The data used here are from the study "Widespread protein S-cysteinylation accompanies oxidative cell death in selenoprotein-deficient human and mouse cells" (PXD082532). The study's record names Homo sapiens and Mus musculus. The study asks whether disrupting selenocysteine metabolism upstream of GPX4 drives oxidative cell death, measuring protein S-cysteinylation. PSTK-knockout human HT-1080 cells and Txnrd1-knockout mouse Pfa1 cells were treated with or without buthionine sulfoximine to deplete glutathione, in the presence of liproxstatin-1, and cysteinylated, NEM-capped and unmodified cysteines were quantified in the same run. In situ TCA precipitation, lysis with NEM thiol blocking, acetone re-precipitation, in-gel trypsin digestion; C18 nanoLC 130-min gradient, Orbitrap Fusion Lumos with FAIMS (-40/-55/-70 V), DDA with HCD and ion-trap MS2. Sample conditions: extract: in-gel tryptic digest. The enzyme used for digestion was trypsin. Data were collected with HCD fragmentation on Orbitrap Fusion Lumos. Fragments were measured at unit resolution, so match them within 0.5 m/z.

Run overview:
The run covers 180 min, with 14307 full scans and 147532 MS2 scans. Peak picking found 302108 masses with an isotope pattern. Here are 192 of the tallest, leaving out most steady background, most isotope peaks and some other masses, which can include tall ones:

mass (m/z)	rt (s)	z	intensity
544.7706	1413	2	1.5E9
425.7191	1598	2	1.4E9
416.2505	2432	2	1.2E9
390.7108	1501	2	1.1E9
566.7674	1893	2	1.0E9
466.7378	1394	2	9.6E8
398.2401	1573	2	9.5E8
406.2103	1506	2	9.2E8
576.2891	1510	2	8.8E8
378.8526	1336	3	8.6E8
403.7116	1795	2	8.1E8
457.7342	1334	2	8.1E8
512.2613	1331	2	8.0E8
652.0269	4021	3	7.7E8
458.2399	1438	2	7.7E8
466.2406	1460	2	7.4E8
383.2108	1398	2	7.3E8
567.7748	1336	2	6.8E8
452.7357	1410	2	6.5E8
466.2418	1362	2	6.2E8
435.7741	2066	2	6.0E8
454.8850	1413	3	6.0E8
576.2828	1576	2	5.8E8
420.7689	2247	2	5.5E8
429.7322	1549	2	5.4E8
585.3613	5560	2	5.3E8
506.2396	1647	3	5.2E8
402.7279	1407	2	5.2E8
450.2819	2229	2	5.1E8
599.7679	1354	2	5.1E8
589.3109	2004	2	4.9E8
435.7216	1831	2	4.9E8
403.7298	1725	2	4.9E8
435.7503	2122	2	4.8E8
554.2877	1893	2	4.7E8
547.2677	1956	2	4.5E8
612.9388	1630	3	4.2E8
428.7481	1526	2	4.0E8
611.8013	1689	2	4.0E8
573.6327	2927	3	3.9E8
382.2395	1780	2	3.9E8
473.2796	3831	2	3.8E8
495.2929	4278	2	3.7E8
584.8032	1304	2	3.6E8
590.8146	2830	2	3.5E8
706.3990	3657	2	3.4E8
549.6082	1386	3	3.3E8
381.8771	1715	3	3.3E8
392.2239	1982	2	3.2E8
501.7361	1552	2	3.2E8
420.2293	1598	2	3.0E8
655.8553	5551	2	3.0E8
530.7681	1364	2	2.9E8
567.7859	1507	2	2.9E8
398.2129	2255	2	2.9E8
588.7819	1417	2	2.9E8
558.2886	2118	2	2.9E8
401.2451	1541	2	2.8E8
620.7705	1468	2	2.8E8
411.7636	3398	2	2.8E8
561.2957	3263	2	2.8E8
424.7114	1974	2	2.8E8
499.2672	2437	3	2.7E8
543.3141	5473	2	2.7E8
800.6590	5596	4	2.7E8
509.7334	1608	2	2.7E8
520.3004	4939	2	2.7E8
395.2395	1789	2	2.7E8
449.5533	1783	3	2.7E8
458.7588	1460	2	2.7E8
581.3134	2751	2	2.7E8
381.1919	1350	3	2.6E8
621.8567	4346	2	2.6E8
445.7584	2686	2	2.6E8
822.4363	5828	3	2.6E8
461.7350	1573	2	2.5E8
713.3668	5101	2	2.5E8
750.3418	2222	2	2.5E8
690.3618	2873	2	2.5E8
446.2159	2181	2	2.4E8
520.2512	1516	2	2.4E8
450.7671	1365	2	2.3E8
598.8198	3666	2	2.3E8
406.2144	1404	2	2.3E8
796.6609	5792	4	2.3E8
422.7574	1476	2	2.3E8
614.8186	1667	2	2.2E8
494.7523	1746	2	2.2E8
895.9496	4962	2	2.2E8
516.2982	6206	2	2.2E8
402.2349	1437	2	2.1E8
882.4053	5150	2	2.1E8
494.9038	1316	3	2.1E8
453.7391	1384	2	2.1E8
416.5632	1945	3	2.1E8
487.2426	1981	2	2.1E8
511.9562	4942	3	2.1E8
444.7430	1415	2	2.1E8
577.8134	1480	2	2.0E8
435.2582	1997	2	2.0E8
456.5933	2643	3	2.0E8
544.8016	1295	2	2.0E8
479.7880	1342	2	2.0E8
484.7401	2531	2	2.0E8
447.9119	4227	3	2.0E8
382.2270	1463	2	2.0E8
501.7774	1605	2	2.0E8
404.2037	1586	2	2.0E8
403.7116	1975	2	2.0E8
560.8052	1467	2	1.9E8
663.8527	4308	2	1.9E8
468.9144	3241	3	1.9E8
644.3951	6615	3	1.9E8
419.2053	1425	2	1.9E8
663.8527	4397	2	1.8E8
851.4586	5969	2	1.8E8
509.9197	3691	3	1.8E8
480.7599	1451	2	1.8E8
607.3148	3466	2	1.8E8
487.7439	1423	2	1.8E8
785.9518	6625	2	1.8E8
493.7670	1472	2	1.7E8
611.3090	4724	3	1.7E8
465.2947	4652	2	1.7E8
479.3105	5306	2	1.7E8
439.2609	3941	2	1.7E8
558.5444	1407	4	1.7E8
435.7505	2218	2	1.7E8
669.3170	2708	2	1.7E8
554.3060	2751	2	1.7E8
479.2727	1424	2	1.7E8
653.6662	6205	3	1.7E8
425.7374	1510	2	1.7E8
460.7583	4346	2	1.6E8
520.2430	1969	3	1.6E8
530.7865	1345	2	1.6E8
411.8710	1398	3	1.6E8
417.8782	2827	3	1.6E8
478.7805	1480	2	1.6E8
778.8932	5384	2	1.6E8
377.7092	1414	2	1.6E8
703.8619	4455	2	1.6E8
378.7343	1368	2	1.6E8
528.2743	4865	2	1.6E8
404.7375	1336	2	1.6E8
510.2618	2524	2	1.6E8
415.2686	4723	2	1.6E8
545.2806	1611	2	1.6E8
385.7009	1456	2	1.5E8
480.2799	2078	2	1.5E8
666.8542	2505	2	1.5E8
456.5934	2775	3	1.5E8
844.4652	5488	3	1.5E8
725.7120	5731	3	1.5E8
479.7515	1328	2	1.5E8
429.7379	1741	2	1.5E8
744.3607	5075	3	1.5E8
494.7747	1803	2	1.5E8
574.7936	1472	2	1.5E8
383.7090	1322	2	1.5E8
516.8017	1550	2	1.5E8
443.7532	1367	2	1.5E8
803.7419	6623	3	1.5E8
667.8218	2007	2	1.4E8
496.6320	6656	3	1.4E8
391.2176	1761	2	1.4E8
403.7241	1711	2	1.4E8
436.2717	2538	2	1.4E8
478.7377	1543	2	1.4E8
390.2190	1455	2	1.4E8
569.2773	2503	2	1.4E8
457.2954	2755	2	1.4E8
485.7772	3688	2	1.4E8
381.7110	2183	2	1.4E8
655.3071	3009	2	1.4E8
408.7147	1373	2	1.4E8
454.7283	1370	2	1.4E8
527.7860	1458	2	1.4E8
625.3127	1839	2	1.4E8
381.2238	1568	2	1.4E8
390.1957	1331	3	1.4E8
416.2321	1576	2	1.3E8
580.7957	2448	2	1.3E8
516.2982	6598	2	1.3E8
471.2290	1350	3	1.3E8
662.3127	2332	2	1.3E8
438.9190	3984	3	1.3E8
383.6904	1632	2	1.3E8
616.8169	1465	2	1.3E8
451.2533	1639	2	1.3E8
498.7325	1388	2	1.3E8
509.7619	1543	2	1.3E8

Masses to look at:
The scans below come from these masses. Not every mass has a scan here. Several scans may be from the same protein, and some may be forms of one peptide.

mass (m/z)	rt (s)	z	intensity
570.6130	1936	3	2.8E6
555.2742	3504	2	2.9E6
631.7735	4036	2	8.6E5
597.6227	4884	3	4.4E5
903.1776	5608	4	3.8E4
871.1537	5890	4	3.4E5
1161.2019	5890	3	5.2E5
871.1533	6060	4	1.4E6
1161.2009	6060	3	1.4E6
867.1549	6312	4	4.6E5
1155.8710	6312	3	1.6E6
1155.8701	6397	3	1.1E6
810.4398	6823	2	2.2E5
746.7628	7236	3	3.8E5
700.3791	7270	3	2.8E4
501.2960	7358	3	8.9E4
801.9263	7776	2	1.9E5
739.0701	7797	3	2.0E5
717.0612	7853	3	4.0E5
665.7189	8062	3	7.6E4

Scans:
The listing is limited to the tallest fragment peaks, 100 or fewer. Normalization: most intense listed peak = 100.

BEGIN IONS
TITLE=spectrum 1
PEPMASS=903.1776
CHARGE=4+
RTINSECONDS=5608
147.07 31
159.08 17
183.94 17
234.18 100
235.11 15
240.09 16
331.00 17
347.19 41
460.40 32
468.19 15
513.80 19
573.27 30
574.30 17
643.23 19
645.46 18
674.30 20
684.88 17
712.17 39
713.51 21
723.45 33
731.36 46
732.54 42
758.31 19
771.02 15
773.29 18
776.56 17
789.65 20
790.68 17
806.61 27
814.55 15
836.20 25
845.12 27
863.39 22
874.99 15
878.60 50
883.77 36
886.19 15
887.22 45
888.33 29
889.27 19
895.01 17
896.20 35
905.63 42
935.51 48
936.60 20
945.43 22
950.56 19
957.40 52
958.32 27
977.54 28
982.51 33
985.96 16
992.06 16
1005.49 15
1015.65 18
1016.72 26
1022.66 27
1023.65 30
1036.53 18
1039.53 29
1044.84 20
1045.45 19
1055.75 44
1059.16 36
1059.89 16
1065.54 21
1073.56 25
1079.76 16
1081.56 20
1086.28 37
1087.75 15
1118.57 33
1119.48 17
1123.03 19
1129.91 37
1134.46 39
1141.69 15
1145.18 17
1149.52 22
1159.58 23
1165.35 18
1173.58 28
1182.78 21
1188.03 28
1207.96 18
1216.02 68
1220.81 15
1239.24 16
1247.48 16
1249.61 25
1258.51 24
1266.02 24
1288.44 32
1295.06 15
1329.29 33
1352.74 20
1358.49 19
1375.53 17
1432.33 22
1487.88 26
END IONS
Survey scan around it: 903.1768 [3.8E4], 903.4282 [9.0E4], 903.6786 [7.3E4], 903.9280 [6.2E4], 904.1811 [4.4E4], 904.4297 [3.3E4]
Annotation: y1 +K = 147.07, y2 +S = 234.18, y3 +I = 347.19, y4 +L = 460.40, y5 +L = 573.27, y6 +T = 674.30, y7 +G = 731.36, y8 +M(ox) = 878.60, y9 +G = 935.51, y10 +S = 1022.66, y17^2 = 776.56, y18^2 +H = 845.12, y23^2 = 1118.57, y26^2 +C(nem)LQ = 1352.74, y10-NH3 = 1005.49, b2-H2O = 240.09, y9 iso1 = 936.60
Proposed peptides:
#1 KESESC(nem)DC(nem)LQGFQLTHSLGGGTGSGM(ox)GTLLISK selected as M+2 (prob. 95%)
Source protein: Tubulin beta-2B chain (TUBB2B, Q9BVA1, Homo sapiens) (or a close relative)

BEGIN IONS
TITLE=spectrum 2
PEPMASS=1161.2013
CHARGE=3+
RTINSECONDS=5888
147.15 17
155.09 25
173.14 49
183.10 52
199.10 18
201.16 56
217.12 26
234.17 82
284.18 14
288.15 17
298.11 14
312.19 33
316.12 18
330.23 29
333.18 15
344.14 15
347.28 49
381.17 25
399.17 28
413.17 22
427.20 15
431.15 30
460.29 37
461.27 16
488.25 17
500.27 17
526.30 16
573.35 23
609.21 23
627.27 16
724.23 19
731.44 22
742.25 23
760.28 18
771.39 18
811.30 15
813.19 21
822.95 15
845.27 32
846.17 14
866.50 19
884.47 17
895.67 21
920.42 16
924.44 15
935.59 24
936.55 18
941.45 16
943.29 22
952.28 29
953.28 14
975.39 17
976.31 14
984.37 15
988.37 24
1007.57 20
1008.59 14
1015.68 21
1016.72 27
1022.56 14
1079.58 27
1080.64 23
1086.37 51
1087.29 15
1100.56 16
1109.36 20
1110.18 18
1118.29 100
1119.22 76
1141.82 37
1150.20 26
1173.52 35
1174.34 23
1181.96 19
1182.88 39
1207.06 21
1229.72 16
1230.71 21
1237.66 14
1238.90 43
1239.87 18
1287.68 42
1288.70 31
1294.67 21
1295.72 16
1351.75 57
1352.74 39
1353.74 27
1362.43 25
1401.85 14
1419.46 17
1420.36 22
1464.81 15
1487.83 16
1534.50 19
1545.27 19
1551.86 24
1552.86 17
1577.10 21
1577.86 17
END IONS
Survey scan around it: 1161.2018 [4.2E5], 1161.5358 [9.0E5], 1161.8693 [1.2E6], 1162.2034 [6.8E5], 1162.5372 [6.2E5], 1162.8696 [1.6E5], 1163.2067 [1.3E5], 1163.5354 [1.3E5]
Annotation: y1 +K = 147.15, y2 +S = 234.17, y3 +I = 347.28, y4 +L = 460.29, y5 +L = 573.35, y7 +GT = 731.44, y9 +GM(ox) = 935.59, y10 +S = 1022.56, y11 +G = 1079.58, y13 +GT = 1237.66, y14 +G = 1294.67, y15 +G = 1351.75, y16 +L = 1464.81, y17 +S = 1551.86, y18^2 +H = 845.27, y19^2 +T = 895.67, y20^2 +L = 952.28, y23^2 +GFQ = 1118.29, y25^2 +LQ = 1238.90, b2 +ES = 217.12, y3-NH3 = 330.23, b2-H2O = 199.10, b22^2 or y25-H2O^2 = 1229.72, y4 iso1 = 461.27, y9 iso1 = 936.55, y14 iso1 = 1295.72, y17 iso1 = 1552.86
Proposed peptides:
#1 ESESC(nem)DC(nem)LQGFQLTHSLGGGTGSGM(ox)GTLLISK selected as M+2 (prob. 99%)
Source protein: Tubulin beta-2B chain (TUBB2B, Q9BVA1, Homo sapiens) (or a close relative)

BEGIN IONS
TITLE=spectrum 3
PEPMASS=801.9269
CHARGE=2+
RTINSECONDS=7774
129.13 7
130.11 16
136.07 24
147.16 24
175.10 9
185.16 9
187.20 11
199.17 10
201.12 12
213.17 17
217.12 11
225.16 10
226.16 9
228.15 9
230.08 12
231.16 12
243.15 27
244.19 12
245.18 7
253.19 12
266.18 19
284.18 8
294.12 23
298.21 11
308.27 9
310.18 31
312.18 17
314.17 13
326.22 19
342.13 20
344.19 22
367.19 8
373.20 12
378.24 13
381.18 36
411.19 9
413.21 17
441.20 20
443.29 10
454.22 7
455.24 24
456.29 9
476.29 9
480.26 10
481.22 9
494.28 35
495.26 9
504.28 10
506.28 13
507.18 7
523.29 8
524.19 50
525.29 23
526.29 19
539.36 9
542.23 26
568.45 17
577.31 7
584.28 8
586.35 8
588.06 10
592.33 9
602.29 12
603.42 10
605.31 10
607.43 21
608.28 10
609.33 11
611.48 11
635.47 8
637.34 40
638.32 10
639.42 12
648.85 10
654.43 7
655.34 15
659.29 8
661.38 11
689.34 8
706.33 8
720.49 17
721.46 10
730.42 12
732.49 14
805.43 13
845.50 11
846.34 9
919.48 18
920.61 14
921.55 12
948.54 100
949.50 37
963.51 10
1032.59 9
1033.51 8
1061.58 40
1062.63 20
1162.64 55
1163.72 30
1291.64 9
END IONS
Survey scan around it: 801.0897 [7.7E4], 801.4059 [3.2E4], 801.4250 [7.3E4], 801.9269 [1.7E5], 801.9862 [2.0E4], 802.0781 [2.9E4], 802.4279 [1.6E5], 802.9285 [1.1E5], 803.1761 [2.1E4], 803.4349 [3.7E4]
Annotation: y1 +K = 147.16, y2 +Y = 310.18, y3 +A = 381.18, y4 +L = 494.28, y5 +L = 607.43, y6 +L = 720.49, y7 +C(nem) = 948.54, y8 +I = 1061.58, y9 +T = 1162.64, y10 +E = 1291.64, b2 +(pyro)-QS = 199.17, b3 +L = 312.18, b4 +E = 441.20, b5 +T = 542.23, b6 +I = 655.34, y1-H2O = 129.13, y1-NH3 = 130.11, y4-H2O = 476.29, b3-H2O = 294.12, b5-H2O = 524.19, b6-H2O = 637.34, a3 = 284.18, a4 = 413.21, imm Y = 136.07, y4 iso1 = 495.26, y5 iso1 = 608.28, y6 iso1 = 721.46, y7 iso1 = 949.50, y8 iso1 = 1062.63, y9 iso1 = 1163.72
Proposed peptides:
#1 (pyro)-QSLETIC(nem)LLLAYK (prob. 99%)
Source protein: Serine/threonine-protein phosphatase PP1-alpha catalytic subunit (PPP1CA, P62136, Homo sapiens) (or a close relative)

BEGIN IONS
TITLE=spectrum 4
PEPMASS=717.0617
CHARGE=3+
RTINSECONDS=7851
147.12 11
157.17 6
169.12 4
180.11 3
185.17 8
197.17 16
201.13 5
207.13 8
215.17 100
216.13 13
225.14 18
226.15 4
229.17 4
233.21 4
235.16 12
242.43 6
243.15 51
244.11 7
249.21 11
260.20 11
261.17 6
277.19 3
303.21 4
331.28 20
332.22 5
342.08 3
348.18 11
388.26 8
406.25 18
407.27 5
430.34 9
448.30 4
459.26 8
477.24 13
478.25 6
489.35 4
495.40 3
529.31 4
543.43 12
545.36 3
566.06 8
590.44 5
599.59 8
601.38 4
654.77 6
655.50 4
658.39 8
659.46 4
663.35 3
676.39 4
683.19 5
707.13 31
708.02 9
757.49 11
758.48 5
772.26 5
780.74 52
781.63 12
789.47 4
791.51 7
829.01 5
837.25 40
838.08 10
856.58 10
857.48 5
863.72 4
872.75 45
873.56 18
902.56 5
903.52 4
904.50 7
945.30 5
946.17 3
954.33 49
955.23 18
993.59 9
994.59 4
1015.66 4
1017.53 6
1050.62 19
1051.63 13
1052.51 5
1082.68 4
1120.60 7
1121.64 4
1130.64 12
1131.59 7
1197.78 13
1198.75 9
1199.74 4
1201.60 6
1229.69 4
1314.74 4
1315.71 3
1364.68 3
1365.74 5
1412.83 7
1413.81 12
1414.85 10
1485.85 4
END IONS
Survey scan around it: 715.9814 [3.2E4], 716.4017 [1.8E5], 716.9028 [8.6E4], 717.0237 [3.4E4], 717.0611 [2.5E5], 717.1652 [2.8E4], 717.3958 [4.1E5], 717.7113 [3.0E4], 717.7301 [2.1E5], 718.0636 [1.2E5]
Annotation: y1 +K = 147.12, y2 +L = 260.20, y3 +A = 331.28, y4 +V = 430.34, y5 +I = 543.43, y6 +D = 658.39, y7 +V = 757.49, y8 +V = 856.58, y9 +H = 993.59, y10 +G = 1050.62, y11 +F = 1197.78, y11^2 = 599.59, y12^2 +Q = 663.35, y13 +S = 1412.83, y13^2 = 707.13, y14^2 +F = 780.74, y15^2 +L = 837.25, y16^2 +A = 872.75, y17^2 +Y = 954.33, b2 +(ac)-SL = 243.15, b3 +Y = 406.25, b4 +A = 477.24, b2-H2O = 225.14, b3-H2O = 388.26, b4-H2O = 459.26, a2 = 215.17, b3 iso1 = 407.27, y6 iso1 = 659.46, y7 iso1 = 758.48, y8 iso1 = 857.48, y9 iso1 = 994.59, y10 iso1 = 1051.63, y11 iso1 = 1198.75
Proposed peptides:
#1 (ac)-SLYALFSQFGHVVDIVALK (prob. 85%)
#2 something else (prob. 15%)
Source protein: U2 small nuclear ribonucleoprotein B'' (SNRPB2, P08579, Homo sapiens)

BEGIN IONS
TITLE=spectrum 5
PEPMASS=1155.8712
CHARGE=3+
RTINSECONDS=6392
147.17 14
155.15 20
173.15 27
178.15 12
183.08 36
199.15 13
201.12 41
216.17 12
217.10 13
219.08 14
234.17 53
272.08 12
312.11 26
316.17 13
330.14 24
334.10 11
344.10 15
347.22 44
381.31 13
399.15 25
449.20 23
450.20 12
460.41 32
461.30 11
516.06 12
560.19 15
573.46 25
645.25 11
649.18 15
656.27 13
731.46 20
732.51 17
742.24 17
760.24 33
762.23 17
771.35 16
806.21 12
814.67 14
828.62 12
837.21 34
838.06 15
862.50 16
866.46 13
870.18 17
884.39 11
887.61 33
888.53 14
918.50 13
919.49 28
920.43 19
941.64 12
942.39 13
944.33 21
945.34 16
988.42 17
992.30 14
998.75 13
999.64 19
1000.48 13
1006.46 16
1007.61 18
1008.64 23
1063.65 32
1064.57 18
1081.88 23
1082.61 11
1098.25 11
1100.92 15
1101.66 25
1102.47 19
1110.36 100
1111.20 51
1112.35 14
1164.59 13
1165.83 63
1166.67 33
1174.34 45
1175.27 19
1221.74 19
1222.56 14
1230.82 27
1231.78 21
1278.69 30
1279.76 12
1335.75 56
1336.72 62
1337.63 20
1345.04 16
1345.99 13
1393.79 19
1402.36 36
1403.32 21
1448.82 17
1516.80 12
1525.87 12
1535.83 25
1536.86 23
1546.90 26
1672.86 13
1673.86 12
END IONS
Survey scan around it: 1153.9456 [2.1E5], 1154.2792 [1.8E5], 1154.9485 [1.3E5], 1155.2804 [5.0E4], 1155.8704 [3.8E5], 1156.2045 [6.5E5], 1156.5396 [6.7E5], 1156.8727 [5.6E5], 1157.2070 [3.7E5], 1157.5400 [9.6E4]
Annotation: y1 +K = 147.17, y2 +S = 234.17, y3 +I = 347.22, y4 +L = 460.41, y5 +L = 573.46, y7 +GT = 731.46, y8 +M = 862.50, y9 +G = 919.49, y10 +S = 1006.46, y11 +G = 1063.65, y12 +T = 1164.59, y13 +G = 1221.74, y14 +G = 1278.69, y15 +G = 1335.75, y16 +L = 1448.82, y17 +S = 1535.83, y18 +H = 1672.86, y18^2 = 837.21, y19^2 +T = 887.61, y20^2 +L = 944.33, y22^2 +FQ = 1081.88, y23^2 +G = 1110.36, y24^2 +Q = 1174.34, y25^2 +L = 1230.82, y26^2 +C(nem) = 1345.04, y27^2 +D = 1402.36, b2 +ES = 217.10, y2-H2O = 216.17, b2-H2O = 199.15, y4 iso1 = 461.30, y9 iso1 = 920.43, y11 iso1 = 1064.57, y13 iso1 = 1222.56, y14 iso1 = 1279.76, y17 iso1 = 1536.86, y18 iso1 = 1673.86
Proposed peptides:
#1 ESESC(nem)DC(nem)LQGFQLTHSLGGGTGSGMGTLLISK selected as M+2 (prob. 98%)
Source protein: Tubulin beta-2B chain (TUBB2B, Q9BVA1, Homo sapiens) (or a close relative)

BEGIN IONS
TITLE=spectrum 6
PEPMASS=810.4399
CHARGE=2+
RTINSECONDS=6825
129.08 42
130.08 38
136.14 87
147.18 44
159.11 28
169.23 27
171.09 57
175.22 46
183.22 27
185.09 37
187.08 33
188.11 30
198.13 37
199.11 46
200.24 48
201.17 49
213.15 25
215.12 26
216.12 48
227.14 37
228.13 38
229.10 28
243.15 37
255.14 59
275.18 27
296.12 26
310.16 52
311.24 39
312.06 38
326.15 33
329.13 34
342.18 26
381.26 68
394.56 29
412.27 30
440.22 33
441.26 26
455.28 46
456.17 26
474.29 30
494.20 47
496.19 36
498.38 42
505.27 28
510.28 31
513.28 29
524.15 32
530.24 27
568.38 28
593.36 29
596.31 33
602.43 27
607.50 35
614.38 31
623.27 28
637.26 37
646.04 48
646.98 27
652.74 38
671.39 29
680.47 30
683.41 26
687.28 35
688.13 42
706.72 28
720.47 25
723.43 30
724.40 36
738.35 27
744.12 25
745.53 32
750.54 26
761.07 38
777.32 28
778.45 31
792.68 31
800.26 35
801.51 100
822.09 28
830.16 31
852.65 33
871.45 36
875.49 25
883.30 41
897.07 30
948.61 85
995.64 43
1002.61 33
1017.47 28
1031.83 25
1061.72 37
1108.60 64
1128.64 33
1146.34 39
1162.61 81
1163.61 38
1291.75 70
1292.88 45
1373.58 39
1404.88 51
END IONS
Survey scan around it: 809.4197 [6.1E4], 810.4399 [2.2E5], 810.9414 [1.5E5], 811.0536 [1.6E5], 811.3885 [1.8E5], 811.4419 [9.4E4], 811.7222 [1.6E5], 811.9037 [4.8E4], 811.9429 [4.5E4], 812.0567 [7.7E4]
Compared with scan 3, this peptide measures about 17.03 Da heavier. Recurring here: scan 3's y3, y4, y5, y6, y7, y8, y9 and y10. Shifted by that mass: that scan's b2 to 216.12, b3 to 329.13.
Annotation: y1 +K = 147.18, y2 +Y = 310.16, y3 +A = 381.26, y4 +L = 494.20, y5 +L = 607.50, y6 +L = 720.47, y7 +C(nem) = 948.61, y8 +I = 1061.72, y9 +T = 1162.61, y10 +E = 1291.75, y11 +L = 1404.88, b2 +QS = 216.12, b3 +L = 329.13, b2-H2O = 198.13, b2-NH3 = 199.11, b4-H2O = 440.22, b9-H2O = 1108.60, prec-H2O^2 = 801.51, imm Y = 136.14, y9 iso1 = 1163.61, y10 iso1 = 1292.88
Proposed peptides:
#1 QSLETIC(nem)LLLAYK (prob. 99%)
Source protein: Serine/threonine-protein phosphatase PP1-alpha catalytic subunit (PPP1CA, P62136, Homo sapiens) (or a close relative)

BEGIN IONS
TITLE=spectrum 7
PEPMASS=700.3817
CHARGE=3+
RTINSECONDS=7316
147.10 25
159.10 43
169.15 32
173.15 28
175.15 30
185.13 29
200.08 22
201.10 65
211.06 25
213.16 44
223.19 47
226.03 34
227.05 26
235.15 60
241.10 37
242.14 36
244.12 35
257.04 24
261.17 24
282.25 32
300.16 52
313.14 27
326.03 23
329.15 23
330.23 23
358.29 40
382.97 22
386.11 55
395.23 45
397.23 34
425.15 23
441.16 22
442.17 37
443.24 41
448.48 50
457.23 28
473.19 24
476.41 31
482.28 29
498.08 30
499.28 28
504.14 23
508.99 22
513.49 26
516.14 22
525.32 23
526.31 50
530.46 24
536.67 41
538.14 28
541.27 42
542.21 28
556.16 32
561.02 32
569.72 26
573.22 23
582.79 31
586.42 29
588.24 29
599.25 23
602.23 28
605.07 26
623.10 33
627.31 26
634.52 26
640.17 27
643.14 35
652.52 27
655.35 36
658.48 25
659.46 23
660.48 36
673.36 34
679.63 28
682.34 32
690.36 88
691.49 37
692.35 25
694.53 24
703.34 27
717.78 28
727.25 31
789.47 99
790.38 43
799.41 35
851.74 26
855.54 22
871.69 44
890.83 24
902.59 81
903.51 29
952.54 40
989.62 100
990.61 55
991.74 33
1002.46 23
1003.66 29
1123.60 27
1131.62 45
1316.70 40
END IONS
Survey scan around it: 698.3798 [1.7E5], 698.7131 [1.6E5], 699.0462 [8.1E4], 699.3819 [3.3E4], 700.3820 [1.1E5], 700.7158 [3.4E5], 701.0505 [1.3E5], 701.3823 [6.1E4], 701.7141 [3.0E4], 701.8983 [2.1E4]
Annotation: y1 +K = 147.10, y6 = 690.36, y7 +V = 789.47, y8 +L = 902.59, y9 +S = 989.62, y11 +C(nem)V = 1316.70, b3 +LQA = 313.14, b4 +E = 442.17, b5 +V = 541.27, b9^2 = 556.16, b10^2 +S = 599.25, b4-NH3 = 425.15, prec-H2O^3 = 694.53, y6 iso1 = 691.49, y7 iso1 = 790.38, y8 iso1 = 903.51, y9 iso1 = 990.61
Proposed peptides:
#1 LQAEVLEC(nem)VSLVELTSLK (prob. 99%)
Source protein: Adenine phosphoribosyltransferase (APRT, P07741, Homo sapiens)

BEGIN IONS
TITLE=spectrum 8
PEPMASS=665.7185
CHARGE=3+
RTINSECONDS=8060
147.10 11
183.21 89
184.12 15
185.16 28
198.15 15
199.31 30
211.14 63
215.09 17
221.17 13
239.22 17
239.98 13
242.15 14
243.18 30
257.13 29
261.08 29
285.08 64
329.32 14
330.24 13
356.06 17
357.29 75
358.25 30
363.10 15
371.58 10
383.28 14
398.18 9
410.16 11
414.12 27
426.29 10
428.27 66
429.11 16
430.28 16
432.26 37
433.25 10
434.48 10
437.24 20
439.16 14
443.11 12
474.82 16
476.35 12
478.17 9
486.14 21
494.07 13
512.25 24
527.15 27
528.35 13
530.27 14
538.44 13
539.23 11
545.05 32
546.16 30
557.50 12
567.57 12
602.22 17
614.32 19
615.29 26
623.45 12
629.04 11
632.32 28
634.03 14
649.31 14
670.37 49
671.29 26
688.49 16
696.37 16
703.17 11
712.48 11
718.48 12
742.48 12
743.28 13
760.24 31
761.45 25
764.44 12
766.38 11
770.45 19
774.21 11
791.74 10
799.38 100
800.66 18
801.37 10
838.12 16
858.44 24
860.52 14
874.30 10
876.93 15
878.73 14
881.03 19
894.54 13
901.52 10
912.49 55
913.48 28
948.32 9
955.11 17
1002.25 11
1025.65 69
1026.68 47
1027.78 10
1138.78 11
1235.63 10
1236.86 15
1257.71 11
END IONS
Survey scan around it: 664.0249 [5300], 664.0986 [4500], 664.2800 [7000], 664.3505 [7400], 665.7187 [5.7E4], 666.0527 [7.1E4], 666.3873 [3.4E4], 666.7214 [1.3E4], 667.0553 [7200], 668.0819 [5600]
Annotation: y1 +K = 147.10, y3 +PL = 357.29, y4 +A = 428.27, y6 +LE = 670.37, y7 +E = 799.38, y9 +LL = 1025.65, y11 +PI = 1235.63, b2 +(ac)-EI = 285.08, b3 +F = 432.26, b5 +LS = 632.32, b6 +Q = 760.24, y2-H2O = 242.15, y2-NH3 = 243.18, b3-H2O = 414.12, b5-H2O = 614.32, b6-NH3 = 743.28, a2 = 257.13, y8 or y16^2 = 912.49, y4 iso1 = 429.11, b3 iso1 = 433.25, y6 iso1 = 671.29, y9 iso1 = 1026.68
Proposed peptides:
#1 (ac)-EIFLSQPILLELEAPLK (prob. 80%)
#2 something else (prob. 20%)
Source protein: Serine/threonine-protein phosphatase PP1-alpha catalytic subunit (PPP1CA, P62136, Homo sapiens) (or a close relative), if the peptide is right

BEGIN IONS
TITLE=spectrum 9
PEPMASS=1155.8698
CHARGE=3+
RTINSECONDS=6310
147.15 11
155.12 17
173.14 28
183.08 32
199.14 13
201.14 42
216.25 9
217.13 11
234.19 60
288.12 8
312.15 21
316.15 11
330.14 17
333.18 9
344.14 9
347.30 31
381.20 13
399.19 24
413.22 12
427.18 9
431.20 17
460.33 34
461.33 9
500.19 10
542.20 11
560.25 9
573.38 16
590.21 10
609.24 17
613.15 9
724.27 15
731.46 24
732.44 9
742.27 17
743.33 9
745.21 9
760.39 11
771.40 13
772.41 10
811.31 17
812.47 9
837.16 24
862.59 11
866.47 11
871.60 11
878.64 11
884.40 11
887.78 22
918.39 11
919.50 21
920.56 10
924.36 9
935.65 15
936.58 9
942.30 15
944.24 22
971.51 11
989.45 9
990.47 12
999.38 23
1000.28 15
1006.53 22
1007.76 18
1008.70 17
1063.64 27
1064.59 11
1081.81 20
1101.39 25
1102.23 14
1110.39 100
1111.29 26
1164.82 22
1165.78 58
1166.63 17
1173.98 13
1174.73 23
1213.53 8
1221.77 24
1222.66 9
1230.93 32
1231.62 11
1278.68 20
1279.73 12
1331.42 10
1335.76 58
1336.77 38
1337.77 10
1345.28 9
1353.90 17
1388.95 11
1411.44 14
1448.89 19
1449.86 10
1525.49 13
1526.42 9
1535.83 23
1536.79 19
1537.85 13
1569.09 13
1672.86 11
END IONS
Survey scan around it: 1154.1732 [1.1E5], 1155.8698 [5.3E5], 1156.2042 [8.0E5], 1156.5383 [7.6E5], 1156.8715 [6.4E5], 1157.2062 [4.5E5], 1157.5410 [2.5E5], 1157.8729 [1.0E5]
Annotation: y1 +K = 147.15, y2 +S = 234.19, y3 +I = 347.30, y4 +L = 460.33, y5 +L = 573.38, y7 +GT = 731.46, y8 +M = 862.59, y9 +G = 919.50, y10 +S = 1006.53, y11 +G = 1063.64, y12 +T = 1164.82, y13 +G = 1221.77, y14 +G = 1278.68, y15 +G = 1335.76, y16 +L = 1448.89, y17 +S = 1535.83, y18 +H = 1672.86, y18^2 = 837.16, y19^2 +T = 887.78, y20^2 +L = 944.24, y22^2 +FQ = 1081.81, y23^2 +G = 1110.39, y25^2 +LQ = 1230.93, b2 +ES = 217.13, b2-H2O = 199.14, y4 iso1 = 461.33, y7 iso1 = 732.44, y9 iso1 = 920.56, y11 iso1 = 1064.59, y13 iso1 = 1222.66, y14 iso1 = 1279.73, y15 iso1 = 1336.77, y16 iso1 = 1449.86, y17 iso1 = 1536.79
Proposed peptides:
#1 ESESC(nem)DC(nem)LQGFQLTHSLGGGTGSGMGTLLISK selected as M+2 (prob. 98%)
Source protein: Tubulin beta-2B chain (TUBB2B, Q9BVA1, Homo sapiens) (or a close relative)

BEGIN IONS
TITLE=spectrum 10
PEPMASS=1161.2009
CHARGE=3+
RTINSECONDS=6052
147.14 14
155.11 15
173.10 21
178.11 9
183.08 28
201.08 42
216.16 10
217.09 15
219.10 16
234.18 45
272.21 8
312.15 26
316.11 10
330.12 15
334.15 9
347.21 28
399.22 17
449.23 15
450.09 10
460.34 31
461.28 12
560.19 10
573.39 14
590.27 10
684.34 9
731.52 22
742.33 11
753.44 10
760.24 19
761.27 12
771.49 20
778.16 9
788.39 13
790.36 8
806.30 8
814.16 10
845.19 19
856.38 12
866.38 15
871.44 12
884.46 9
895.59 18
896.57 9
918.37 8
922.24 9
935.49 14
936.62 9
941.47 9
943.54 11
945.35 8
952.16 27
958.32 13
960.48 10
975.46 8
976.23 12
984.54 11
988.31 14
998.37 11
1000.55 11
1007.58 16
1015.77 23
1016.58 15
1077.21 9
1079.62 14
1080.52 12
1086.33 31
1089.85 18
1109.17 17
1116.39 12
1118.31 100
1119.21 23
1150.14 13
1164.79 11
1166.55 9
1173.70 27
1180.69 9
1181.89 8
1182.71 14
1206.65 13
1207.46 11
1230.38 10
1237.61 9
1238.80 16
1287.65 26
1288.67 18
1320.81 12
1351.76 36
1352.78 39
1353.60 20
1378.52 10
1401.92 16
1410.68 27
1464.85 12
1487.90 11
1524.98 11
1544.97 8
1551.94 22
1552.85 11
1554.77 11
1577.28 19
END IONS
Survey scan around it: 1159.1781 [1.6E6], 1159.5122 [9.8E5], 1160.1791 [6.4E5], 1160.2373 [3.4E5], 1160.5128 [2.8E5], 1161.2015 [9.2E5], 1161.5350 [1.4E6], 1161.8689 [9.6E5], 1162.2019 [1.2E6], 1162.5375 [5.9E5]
Annotation: y1 +K = 147.14, y2 +S = 234.18, y3 +I = 347.21, y4 +L = 460.34, y5 +L = 573.39, y7 +GT = 731.52, y9 +GM(ox) = 935.49, y11 +GS = 1079.62, y12 +T = 1180.69, y13 +G = 1237.61, y15 +GG = 1351.76, y16 +L = 1464.85, y17 +S = 1551.94, y18^2 +H = 845.19, y19^2 +T = 895.59, y20^2 +L = 952.16, y22^2 +FQ = 1089.85, y23^2 +G = 1118.31, y25^2 +LQ = 1238.80, y26^2 +C(nem) = 1352.78, y27^2 +D = 1410.68, b2 +ES = 217.09, y2-H2O = 216.16, y4 iso1 = 461.28, y9 iso1 = 936.62, y11 iso1 = 1080.52, y12 iso1 = 1181.89, y17 iso1 = 1552.85
Proposed peptides:
#1 ESESC(nem)DC(nem)LQGFQLTHSLGGGTGSGM(ox)GTLLISK selected as M+2 (prob. 98%)
Source protein: Tubulin beta-2B chain (TUBB2B, Q9BVA1, Homo sapiens) (or a close relative)

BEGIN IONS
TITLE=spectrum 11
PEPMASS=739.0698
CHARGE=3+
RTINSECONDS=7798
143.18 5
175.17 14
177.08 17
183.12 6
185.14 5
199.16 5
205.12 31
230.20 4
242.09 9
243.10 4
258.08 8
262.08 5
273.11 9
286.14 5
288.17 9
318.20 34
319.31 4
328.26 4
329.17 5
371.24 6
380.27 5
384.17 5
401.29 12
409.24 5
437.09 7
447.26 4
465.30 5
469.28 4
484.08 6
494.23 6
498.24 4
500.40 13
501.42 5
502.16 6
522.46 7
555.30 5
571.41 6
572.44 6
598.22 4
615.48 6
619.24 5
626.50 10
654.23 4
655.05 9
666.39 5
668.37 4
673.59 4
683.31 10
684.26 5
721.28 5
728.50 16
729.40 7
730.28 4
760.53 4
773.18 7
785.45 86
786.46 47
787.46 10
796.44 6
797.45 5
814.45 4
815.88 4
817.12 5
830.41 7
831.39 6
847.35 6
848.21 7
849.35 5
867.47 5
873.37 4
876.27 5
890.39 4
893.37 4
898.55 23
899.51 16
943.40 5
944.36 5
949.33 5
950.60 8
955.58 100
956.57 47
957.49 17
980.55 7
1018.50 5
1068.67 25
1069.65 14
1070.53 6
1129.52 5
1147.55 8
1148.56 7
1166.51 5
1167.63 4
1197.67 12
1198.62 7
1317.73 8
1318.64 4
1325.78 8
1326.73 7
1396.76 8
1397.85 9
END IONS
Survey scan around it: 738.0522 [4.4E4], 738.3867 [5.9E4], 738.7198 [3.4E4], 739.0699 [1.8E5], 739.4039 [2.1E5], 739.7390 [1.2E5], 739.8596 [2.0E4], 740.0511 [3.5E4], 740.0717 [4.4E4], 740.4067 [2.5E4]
Annotation: y1 +R = 175.17, y2 +I = 288.17, y3 +L = 401.29, y4 +V = 500.40, y5 +C(nem) = 728.50, y6 +G = 785.45, y7 +L = 898.55, y8 +G = 955.58, y9 +L = 1068.67, y10 +E = 1197.67, y11 +Q = 1325.78, y12 +A = 1396.76, b2 +GF = 205.12, b3 +L = 318.20, b4 +F = 465.30, b10 = 1018.50, b11 +E = 1147.55, b13 +LG = 1317.73, b4-H2O = 447.26, a2 = 177.08, y4 iso1 = 501.42, y5 iso1 = 729.40, y6 iso1 = 786.46, y7 iso1 = 899.51, y8 iso1 = 956.57, y9 iso1 = 1069.65, b11 iso1 = 1148.56, y10 iso1 = 1198.62, b13 iso1 = 1318.64, y11 iso1 = 1326.73
Proposed peptides:
#1 GFLFGPSLAQELGLGC(nem)VLIR (prob. 99%)
Source protein: Adenine phosphoribosyltransferase (APRT, P07741, Homo sapiens)

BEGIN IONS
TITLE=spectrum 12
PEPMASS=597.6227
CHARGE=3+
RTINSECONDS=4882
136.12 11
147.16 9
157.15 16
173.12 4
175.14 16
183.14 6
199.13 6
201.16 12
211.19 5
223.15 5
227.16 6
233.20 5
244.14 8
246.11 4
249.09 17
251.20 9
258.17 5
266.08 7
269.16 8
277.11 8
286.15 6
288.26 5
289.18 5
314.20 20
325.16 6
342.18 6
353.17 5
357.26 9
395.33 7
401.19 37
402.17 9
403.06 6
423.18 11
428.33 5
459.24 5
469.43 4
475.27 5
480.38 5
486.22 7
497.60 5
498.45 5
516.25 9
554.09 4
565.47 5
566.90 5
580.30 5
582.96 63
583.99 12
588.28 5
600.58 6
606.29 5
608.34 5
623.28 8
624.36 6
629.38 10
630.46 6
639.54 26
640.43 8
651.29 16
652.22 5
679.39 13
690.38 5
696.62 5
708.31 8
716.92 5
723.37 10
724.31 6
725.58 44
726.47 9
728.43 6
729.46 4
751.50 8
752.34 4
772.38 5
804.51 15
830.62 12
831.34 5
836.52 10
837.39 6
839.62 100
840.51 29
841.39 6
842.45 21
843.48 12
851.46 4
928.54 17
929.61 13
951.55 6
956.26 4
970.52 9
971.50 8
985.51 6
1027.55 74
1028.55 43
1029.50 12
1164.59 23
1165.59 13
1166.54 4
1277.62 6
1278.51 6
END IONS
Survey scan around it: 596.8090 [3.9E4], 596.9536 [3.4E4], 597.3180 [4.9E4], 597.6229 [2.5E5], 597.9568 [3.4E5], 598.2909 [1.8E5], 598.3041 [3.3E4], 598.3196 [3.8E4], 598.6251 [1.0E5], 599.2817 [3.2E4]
Annotation: y1 +R = 175.14, y2 +L = 288.26, y3 +L = 401.19, y3^2 = 201.16, y4 +D = 516.25, y5 +Y = 679.39, y6 +Y = 842.45, y7 +Q = 970.52, y8 +G = 1027.55, y9 +H = 1164.59, y9^2 = 582.96, y10 +I = 1277.62, y10^2 = 639.54, y12^2 +GD = 725.58, y13^2 +C(nem) = 839.62, b2 +IC(nem) = 342.18, b8^2 = 475.27, y1-H2O = 157.15, y13-H2O^2 = 830.62, b10-H2O^2 = 629.38, a2 = 314.20, imm Y = 136.12, y3 iso1 = 402.17, y6 iso1 = 843.48, y8 iso1 = 1028.55, y9 iso1 = 1165.59, y10 iso1 = 1278.51
Proposed peptides:
#1 IC(nem)GDIHGQYYDLLR (prob. 99%)
Source protein: Serine/threonine-protein phosphatase PP1-alpha catalytic subunit (PPP1CA, P62136, Homo sapiens) (or a close relative)

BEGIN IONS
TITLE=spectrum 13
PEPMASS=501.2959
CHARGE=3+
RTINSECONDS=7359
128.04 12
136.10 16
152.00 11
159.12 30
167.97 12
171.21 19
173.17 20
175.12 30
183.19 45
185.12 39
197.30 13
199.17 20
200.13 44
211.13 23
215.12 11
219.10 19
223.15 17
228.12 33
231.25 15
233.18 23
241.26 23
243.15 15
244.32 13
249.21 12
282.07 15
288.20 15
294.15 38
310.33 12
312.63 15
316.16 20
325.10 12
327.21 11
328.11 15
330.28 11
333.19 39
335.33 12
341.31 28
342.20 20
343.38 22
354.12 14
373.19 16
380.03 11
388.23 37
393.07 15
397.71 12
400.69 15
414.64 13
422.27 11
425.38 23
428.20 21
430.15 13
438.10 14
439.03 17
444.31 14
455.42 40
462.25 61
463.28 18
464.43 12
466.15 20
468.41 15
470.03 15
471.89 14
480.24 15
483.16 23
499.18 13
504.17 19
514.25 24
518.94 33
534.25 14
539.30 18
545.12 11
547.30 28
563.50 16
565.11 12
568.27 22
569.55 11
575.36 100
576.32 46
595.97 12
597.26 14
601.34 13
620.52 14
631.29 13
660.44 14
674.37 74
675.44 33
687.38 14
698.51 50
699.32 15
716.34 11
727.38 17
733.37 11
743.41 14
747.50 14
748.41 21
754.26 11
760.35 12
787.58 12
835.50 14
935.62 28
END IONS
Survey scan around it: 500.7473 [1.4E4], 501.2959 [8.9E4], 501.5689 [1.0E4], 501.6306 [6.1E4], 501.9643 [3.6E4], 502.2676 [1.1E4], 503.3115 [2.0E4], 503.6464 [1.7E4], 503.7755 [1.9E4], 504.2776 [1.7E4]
Annotation: y1 +R = 175.12, y3 +TG = 333.19, y4 +E = 462.25, y5 +L = 575.36, y6 +V = 674.37, b2 +NL = 228.12, b5 +NLI = 568.27, y2-NH3 = 215.12, y3-NH3 = 316.16, b2-NH3 = 211.13, a2 = 200.13, b8-H2O^2 or b4 = 455.42, y4 iso1 = 463.28, y5 iso1 = 576.32, y6 iso1 = 675.44
Proposed peptides:
#1 NLNLIFIVLETGR (prob. 99%)
Source protein: SOSS complex subunit B1 (NABP2, Q9BQ15, Homo sapiens)

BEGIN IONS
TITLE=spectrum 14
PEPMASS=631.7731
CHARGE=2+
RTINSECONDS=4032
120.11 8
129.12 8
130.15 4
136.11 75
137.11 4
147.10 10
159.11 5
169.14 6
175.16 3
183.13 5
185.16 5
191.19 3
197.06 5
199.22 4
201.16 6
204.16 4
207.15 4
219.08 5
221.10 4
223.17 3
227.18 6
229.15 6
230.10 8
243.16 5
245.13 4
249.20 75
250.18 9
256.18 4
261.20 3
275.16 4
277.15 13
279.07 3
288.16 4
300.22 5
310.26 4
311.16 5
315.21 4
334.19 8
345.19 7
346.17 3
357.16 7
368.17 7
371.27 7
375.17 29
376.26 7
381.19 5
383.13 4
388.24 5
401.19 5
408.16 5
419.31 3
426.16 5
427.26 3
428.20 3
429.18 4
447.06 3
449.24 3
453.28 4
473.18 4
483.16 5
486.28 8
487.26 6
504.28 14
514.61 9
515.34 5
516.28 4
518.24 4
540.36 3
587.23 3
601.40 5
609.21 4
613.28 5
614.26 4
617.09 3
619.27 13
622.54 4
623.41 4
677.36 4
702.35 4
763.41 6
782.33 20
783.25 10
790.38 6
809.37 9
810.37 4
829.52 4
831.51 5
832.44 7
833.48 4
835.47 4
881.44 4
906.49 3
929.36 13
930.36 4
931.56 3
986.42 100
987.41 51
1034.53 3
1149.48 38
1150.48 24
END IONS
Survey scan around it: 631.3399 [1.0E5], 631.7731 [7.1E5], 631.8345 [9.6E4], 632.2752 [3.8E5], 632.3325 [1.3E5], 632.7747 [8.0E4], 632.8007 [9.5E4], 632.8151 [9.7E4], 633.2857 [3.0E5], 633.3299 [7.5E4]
Annotation: y1 +K = 147.10, y2 +C(nem) = 375.17, y3 +E = 504.28, y4 +D = 619.27, y5 +Y = 782.33, y6 +F = 929.36, y7 +G = 986.42, y8 +Y = 1149.48, b2 +IY = 277.15, b3 +G = 334.19, y1-H2O = 129.12, y2-H2O = 357.16, y3-H2O = 486.28, a2 = 249.20, a4 = 453.28, imm F = 120.11, imm Y = 136.11, y2 iso1 = 376.26, y5 iso1 = 783.25, y6 iso1 = 930.36, y7 iso1 = 987.41, y8 iso1 = 1150.48
Proposed peptides:
#1 IYGFYDEC(nem)K (prob. 99%)
Source protein: Serine/threonine-protein phosphatase PP1-alpha catalytic subunit (PPP1CA, P62136, Homo sapiens) (or a close relative)

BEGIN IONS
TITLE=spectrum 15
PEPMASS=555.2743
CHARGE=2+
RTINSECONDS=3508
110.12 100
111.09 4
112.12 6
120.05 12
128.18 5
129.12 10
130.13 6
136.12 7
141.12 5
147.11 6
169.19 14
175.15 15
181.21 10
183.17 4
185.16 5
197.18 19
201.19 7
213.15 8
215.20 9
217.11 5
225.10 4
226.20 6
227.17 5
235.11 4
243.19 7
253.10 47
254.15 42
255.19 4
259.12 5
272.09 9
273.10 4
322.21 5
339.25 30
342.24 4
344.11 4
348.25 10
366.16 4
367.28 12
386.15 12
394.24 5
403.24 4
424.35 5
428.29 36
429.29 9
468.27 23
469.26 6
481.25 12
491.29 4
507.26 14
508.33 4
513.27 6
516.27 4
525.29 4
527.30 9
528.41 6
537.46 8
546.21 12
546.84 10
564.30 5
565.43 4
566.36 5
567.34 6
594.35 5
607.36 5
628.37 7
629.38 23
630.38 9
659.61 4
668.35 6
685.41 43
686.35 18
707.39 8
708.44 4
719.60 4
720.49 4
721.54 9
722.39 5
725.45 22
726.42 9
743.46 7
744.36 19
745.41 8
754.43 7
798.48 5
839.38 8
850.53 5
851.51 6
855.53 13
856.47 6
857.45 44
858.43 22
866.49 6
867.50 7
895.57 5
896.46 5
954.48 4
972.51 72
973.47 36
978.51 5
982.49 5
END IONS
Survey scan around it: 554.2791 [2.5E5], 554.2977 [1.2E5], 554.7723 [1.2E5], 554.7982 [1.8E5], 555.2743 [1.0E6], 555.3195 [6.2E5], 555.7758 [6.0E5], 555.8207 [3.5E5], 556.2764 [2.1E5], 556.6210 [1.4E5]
Annotation: y1 +R = 175.15, y2 +C(nem) = 403.24, y3 +I = 516.27, y4 +L = 629.38, y5 +D = 744.36, y6 +L = 857.45, y7 +D = 972.51, b2 +HD = 253.10, b3 +L = 366.16, b4 +D = 481.25, b5 +L = 594.35, b6 +I = 707.39, b7^2 +C(nem) = 468.27, y2-NH3 = 386.15, y7-H2O = 954.48, b2-H2O = 235.11, b3-H2O = 348.25, a2 = 225.10, a5 = 566.36, prec-H2O^2 = 546.21, y4 iso1 = 630.38, b6 iso1 = 708.44, y5 iso1 = 745.41, y6 iso1 = 858.43, y7 iso1 = 973.47
Proposed peptides:
#1 HDLDLIC(nem)R (prob. 99%)
Source protein: Serine/threonine-protein phosphatase PP1-alpha catalytic subunit (PPP1CA, P62136, Homo sapiens) (or a close relative)

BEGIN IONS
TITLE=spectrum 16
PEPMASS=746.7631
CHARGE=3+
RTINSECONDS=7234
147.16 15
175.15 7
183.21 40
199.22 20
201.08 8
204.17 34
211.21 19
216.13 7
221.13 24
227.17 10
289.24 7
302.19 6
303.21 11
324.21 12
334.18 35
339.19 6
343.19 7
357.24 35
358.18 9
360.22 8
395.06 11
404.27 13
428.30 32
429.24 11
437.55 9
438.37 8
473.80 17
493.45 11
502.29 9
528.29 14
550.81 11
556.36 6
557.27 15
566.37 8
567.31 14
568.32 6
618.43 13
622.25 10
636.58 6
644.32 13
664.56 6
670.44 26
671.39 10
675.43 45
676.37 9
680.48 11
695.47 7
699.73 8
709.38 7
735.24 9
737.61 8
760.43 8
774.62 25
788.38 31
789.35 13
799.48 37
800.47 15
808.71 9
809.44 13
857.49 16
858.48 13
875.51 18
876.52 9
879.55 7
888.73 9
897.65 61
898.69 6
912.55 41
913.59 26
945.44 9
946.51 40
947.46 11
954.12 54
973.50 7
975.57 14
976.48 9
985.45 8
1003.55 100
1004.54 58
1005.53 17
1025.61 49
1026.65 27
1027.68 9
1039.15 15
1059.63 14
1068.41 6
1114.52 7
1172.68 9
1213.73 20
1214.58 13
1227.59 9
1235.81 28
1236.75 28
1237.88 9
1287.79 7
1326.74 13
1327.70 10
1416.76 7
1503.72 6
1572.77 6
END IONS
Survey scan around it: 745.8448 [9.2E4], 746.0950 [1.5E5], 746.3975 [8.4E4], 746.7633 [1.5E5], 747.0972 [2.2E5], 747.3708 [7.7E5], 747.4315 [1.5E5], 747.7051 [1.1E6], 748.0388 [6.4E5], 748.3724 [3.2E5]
Annotation: y1 +K = 147.16, y3 +PL = 357.24, y4 +A = 428.30, y5 +E = 557.27, y6 +L = 670.44, y7 +E = 799.48, y8 +L = 912.55, y9 +L = 1025.61, y11 +PI = 1235.81, y11^2 = 618.43, b4 = 528.29, b5 +F = 675.43, b6 +L = 788.38, b7 +S = 875.51, b8 +Q = 1003.55, b8^2 = 502.29, b9^2 +P = 550.81, b10 +I = 1213.73, b11 +L = 1326.74, y3-H2O = 339.19, b7-H2O = 857.49, b8-H2O = 985.45, a6 = 760.43, a8 = 975.57, y3 iso1 = 358.18, y4 iso1 = 429.24, y6 iso1 = 671.39, b5 iso1 = 676.37, b6 iso1 = 789.35, y7 iso1 = 800.47, b7 iso1 = 876.52, y8 iso1 = 913.59, b8 iso1 = 1004.54, y9 iso1 = 1026.65, b10 iso1 = 1214.58, b11 iso1 = 1327.70
Proposed peptides:
#1 (ac)-SREIFLSQPILLELEAPLK (prob. 40%)
#2 something else (prob. 60%)
Source protein: Serine/threonine-protein phosphatase PP1-alpha catalytic subunit (PPP1CA, P62136, Homo sapiens) (or a close relative), if the peptide is right

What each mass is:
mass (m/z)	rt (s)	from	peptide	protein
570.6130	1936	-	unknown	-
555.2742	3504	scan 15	HDLDLIC(nem)R	PPP1CA (or a close relative)
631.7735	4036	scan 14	IYGFYDEC(nem)K	PPP1CA (or a close relative)
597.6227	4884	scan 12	IC(nem)GDIHGQYYDLLR	PPP1CA (or a close relative)
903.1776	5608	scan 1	KESESC(nem)DC(nem)LQGFQLTHSLGGGTGSGM(ox)GTLLISK selected as M+2	TUBB2B (or a close relative)
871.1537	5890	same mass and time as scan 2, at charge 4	ESESC(nem)DC(nem)LQGFQLTHSLGGGTGSGM(ox)GTLLISK selected as M+2	TUBB2B (or a close relative)
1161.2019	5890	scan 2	ESESC(nem)DC(nem)LQGFQLTHSLGGGTGSGM(ox)GTLLISK selected as M+2	TUBB2B (or a close relative)
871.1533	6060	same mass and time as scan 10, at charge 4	ESESC(nem)DC(nem)LQGFQLTHSLGGGTGSGM(ox)GTLLISK selected as M+2	TUBB2B (or a close relative)
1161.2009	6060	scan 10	ESESC(nem)DC(nem)LQGFQLTHSLGGGTGSGM(ox)GTLLISK selected as M+2	TUBB2B (or a close relative)
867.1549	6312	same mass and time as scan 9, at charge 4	ESESC(nem)DC(nem)LQGFQLTHSLGGGTGSGMGTLLISK selected as M+2	TUBB2B (or a close relative)
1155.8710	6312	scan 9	ESESC(nem)DC(nem)LQGFQLTHSLGGGTGSGMGTLLISK selected as M+2	TUBB2B (or a close relative)
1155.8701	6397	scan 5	ESESC(nem)DC(nem)LQGFQLTHSLGGGTGSGMGTLLISK selected as M+2	TUBB2B (or a close relative)
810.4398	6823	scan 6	QSLETIC(nem)LLLAYK	PPP1CA (or a close relative)
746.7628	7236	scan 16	(ac)-SREIFLSQPILLELEAPLK (only a guess)	PPP1CA (or a close relative), if the peptide is right
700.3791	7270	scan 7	LQAEVLEC(nem)VSLVELTSLK	APRT
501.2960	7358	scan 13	NLNLIFIVLETGR	NABP2
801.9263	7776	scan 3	(pyro)-QSLETIC(nem)LLLAYK	PPP1CA (or a close relative)
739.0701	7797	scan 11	GFLFGPSLAQELGLGC(nem)VLIR	APRT
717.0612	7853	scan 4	(ac)-SLYALFSQFGHVVDIVALK	SNRPB2
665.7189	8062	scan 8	(ac)-EIFLSQPILLELEAPLK (uncertain)	PPP1CA (or a close relative), if the peptide is right

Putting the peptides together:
- Scans 1, 2, 5, 9 and 10: 2 peptides of Tubulin beta-2B chain (TUBB2B, Q9BVA1, Homo sapiens). These scans cover residues 122-154 of its 445 residues. Each could also come from a close relative.
- Scans 3, 6, 12, 14 and 15: 4 peptides of Serine/threonine-protein phosphatase PP1-alpha catalytic subunit (PPP1CA, P62136, Homo sapiens). These scans cover residues 61-74, 99-111, 133-141 and 239-246 of its 330 residues. Each could also come from a close relative. Scans 8 and 16 may belong here too.
- Scans 7 and 11: 2 peptides of Adenine phosphoribosyltransferase (APRT, P07741, Homo sapiens). These scans cover residues 68-87 and 146-163 of its 180 residues.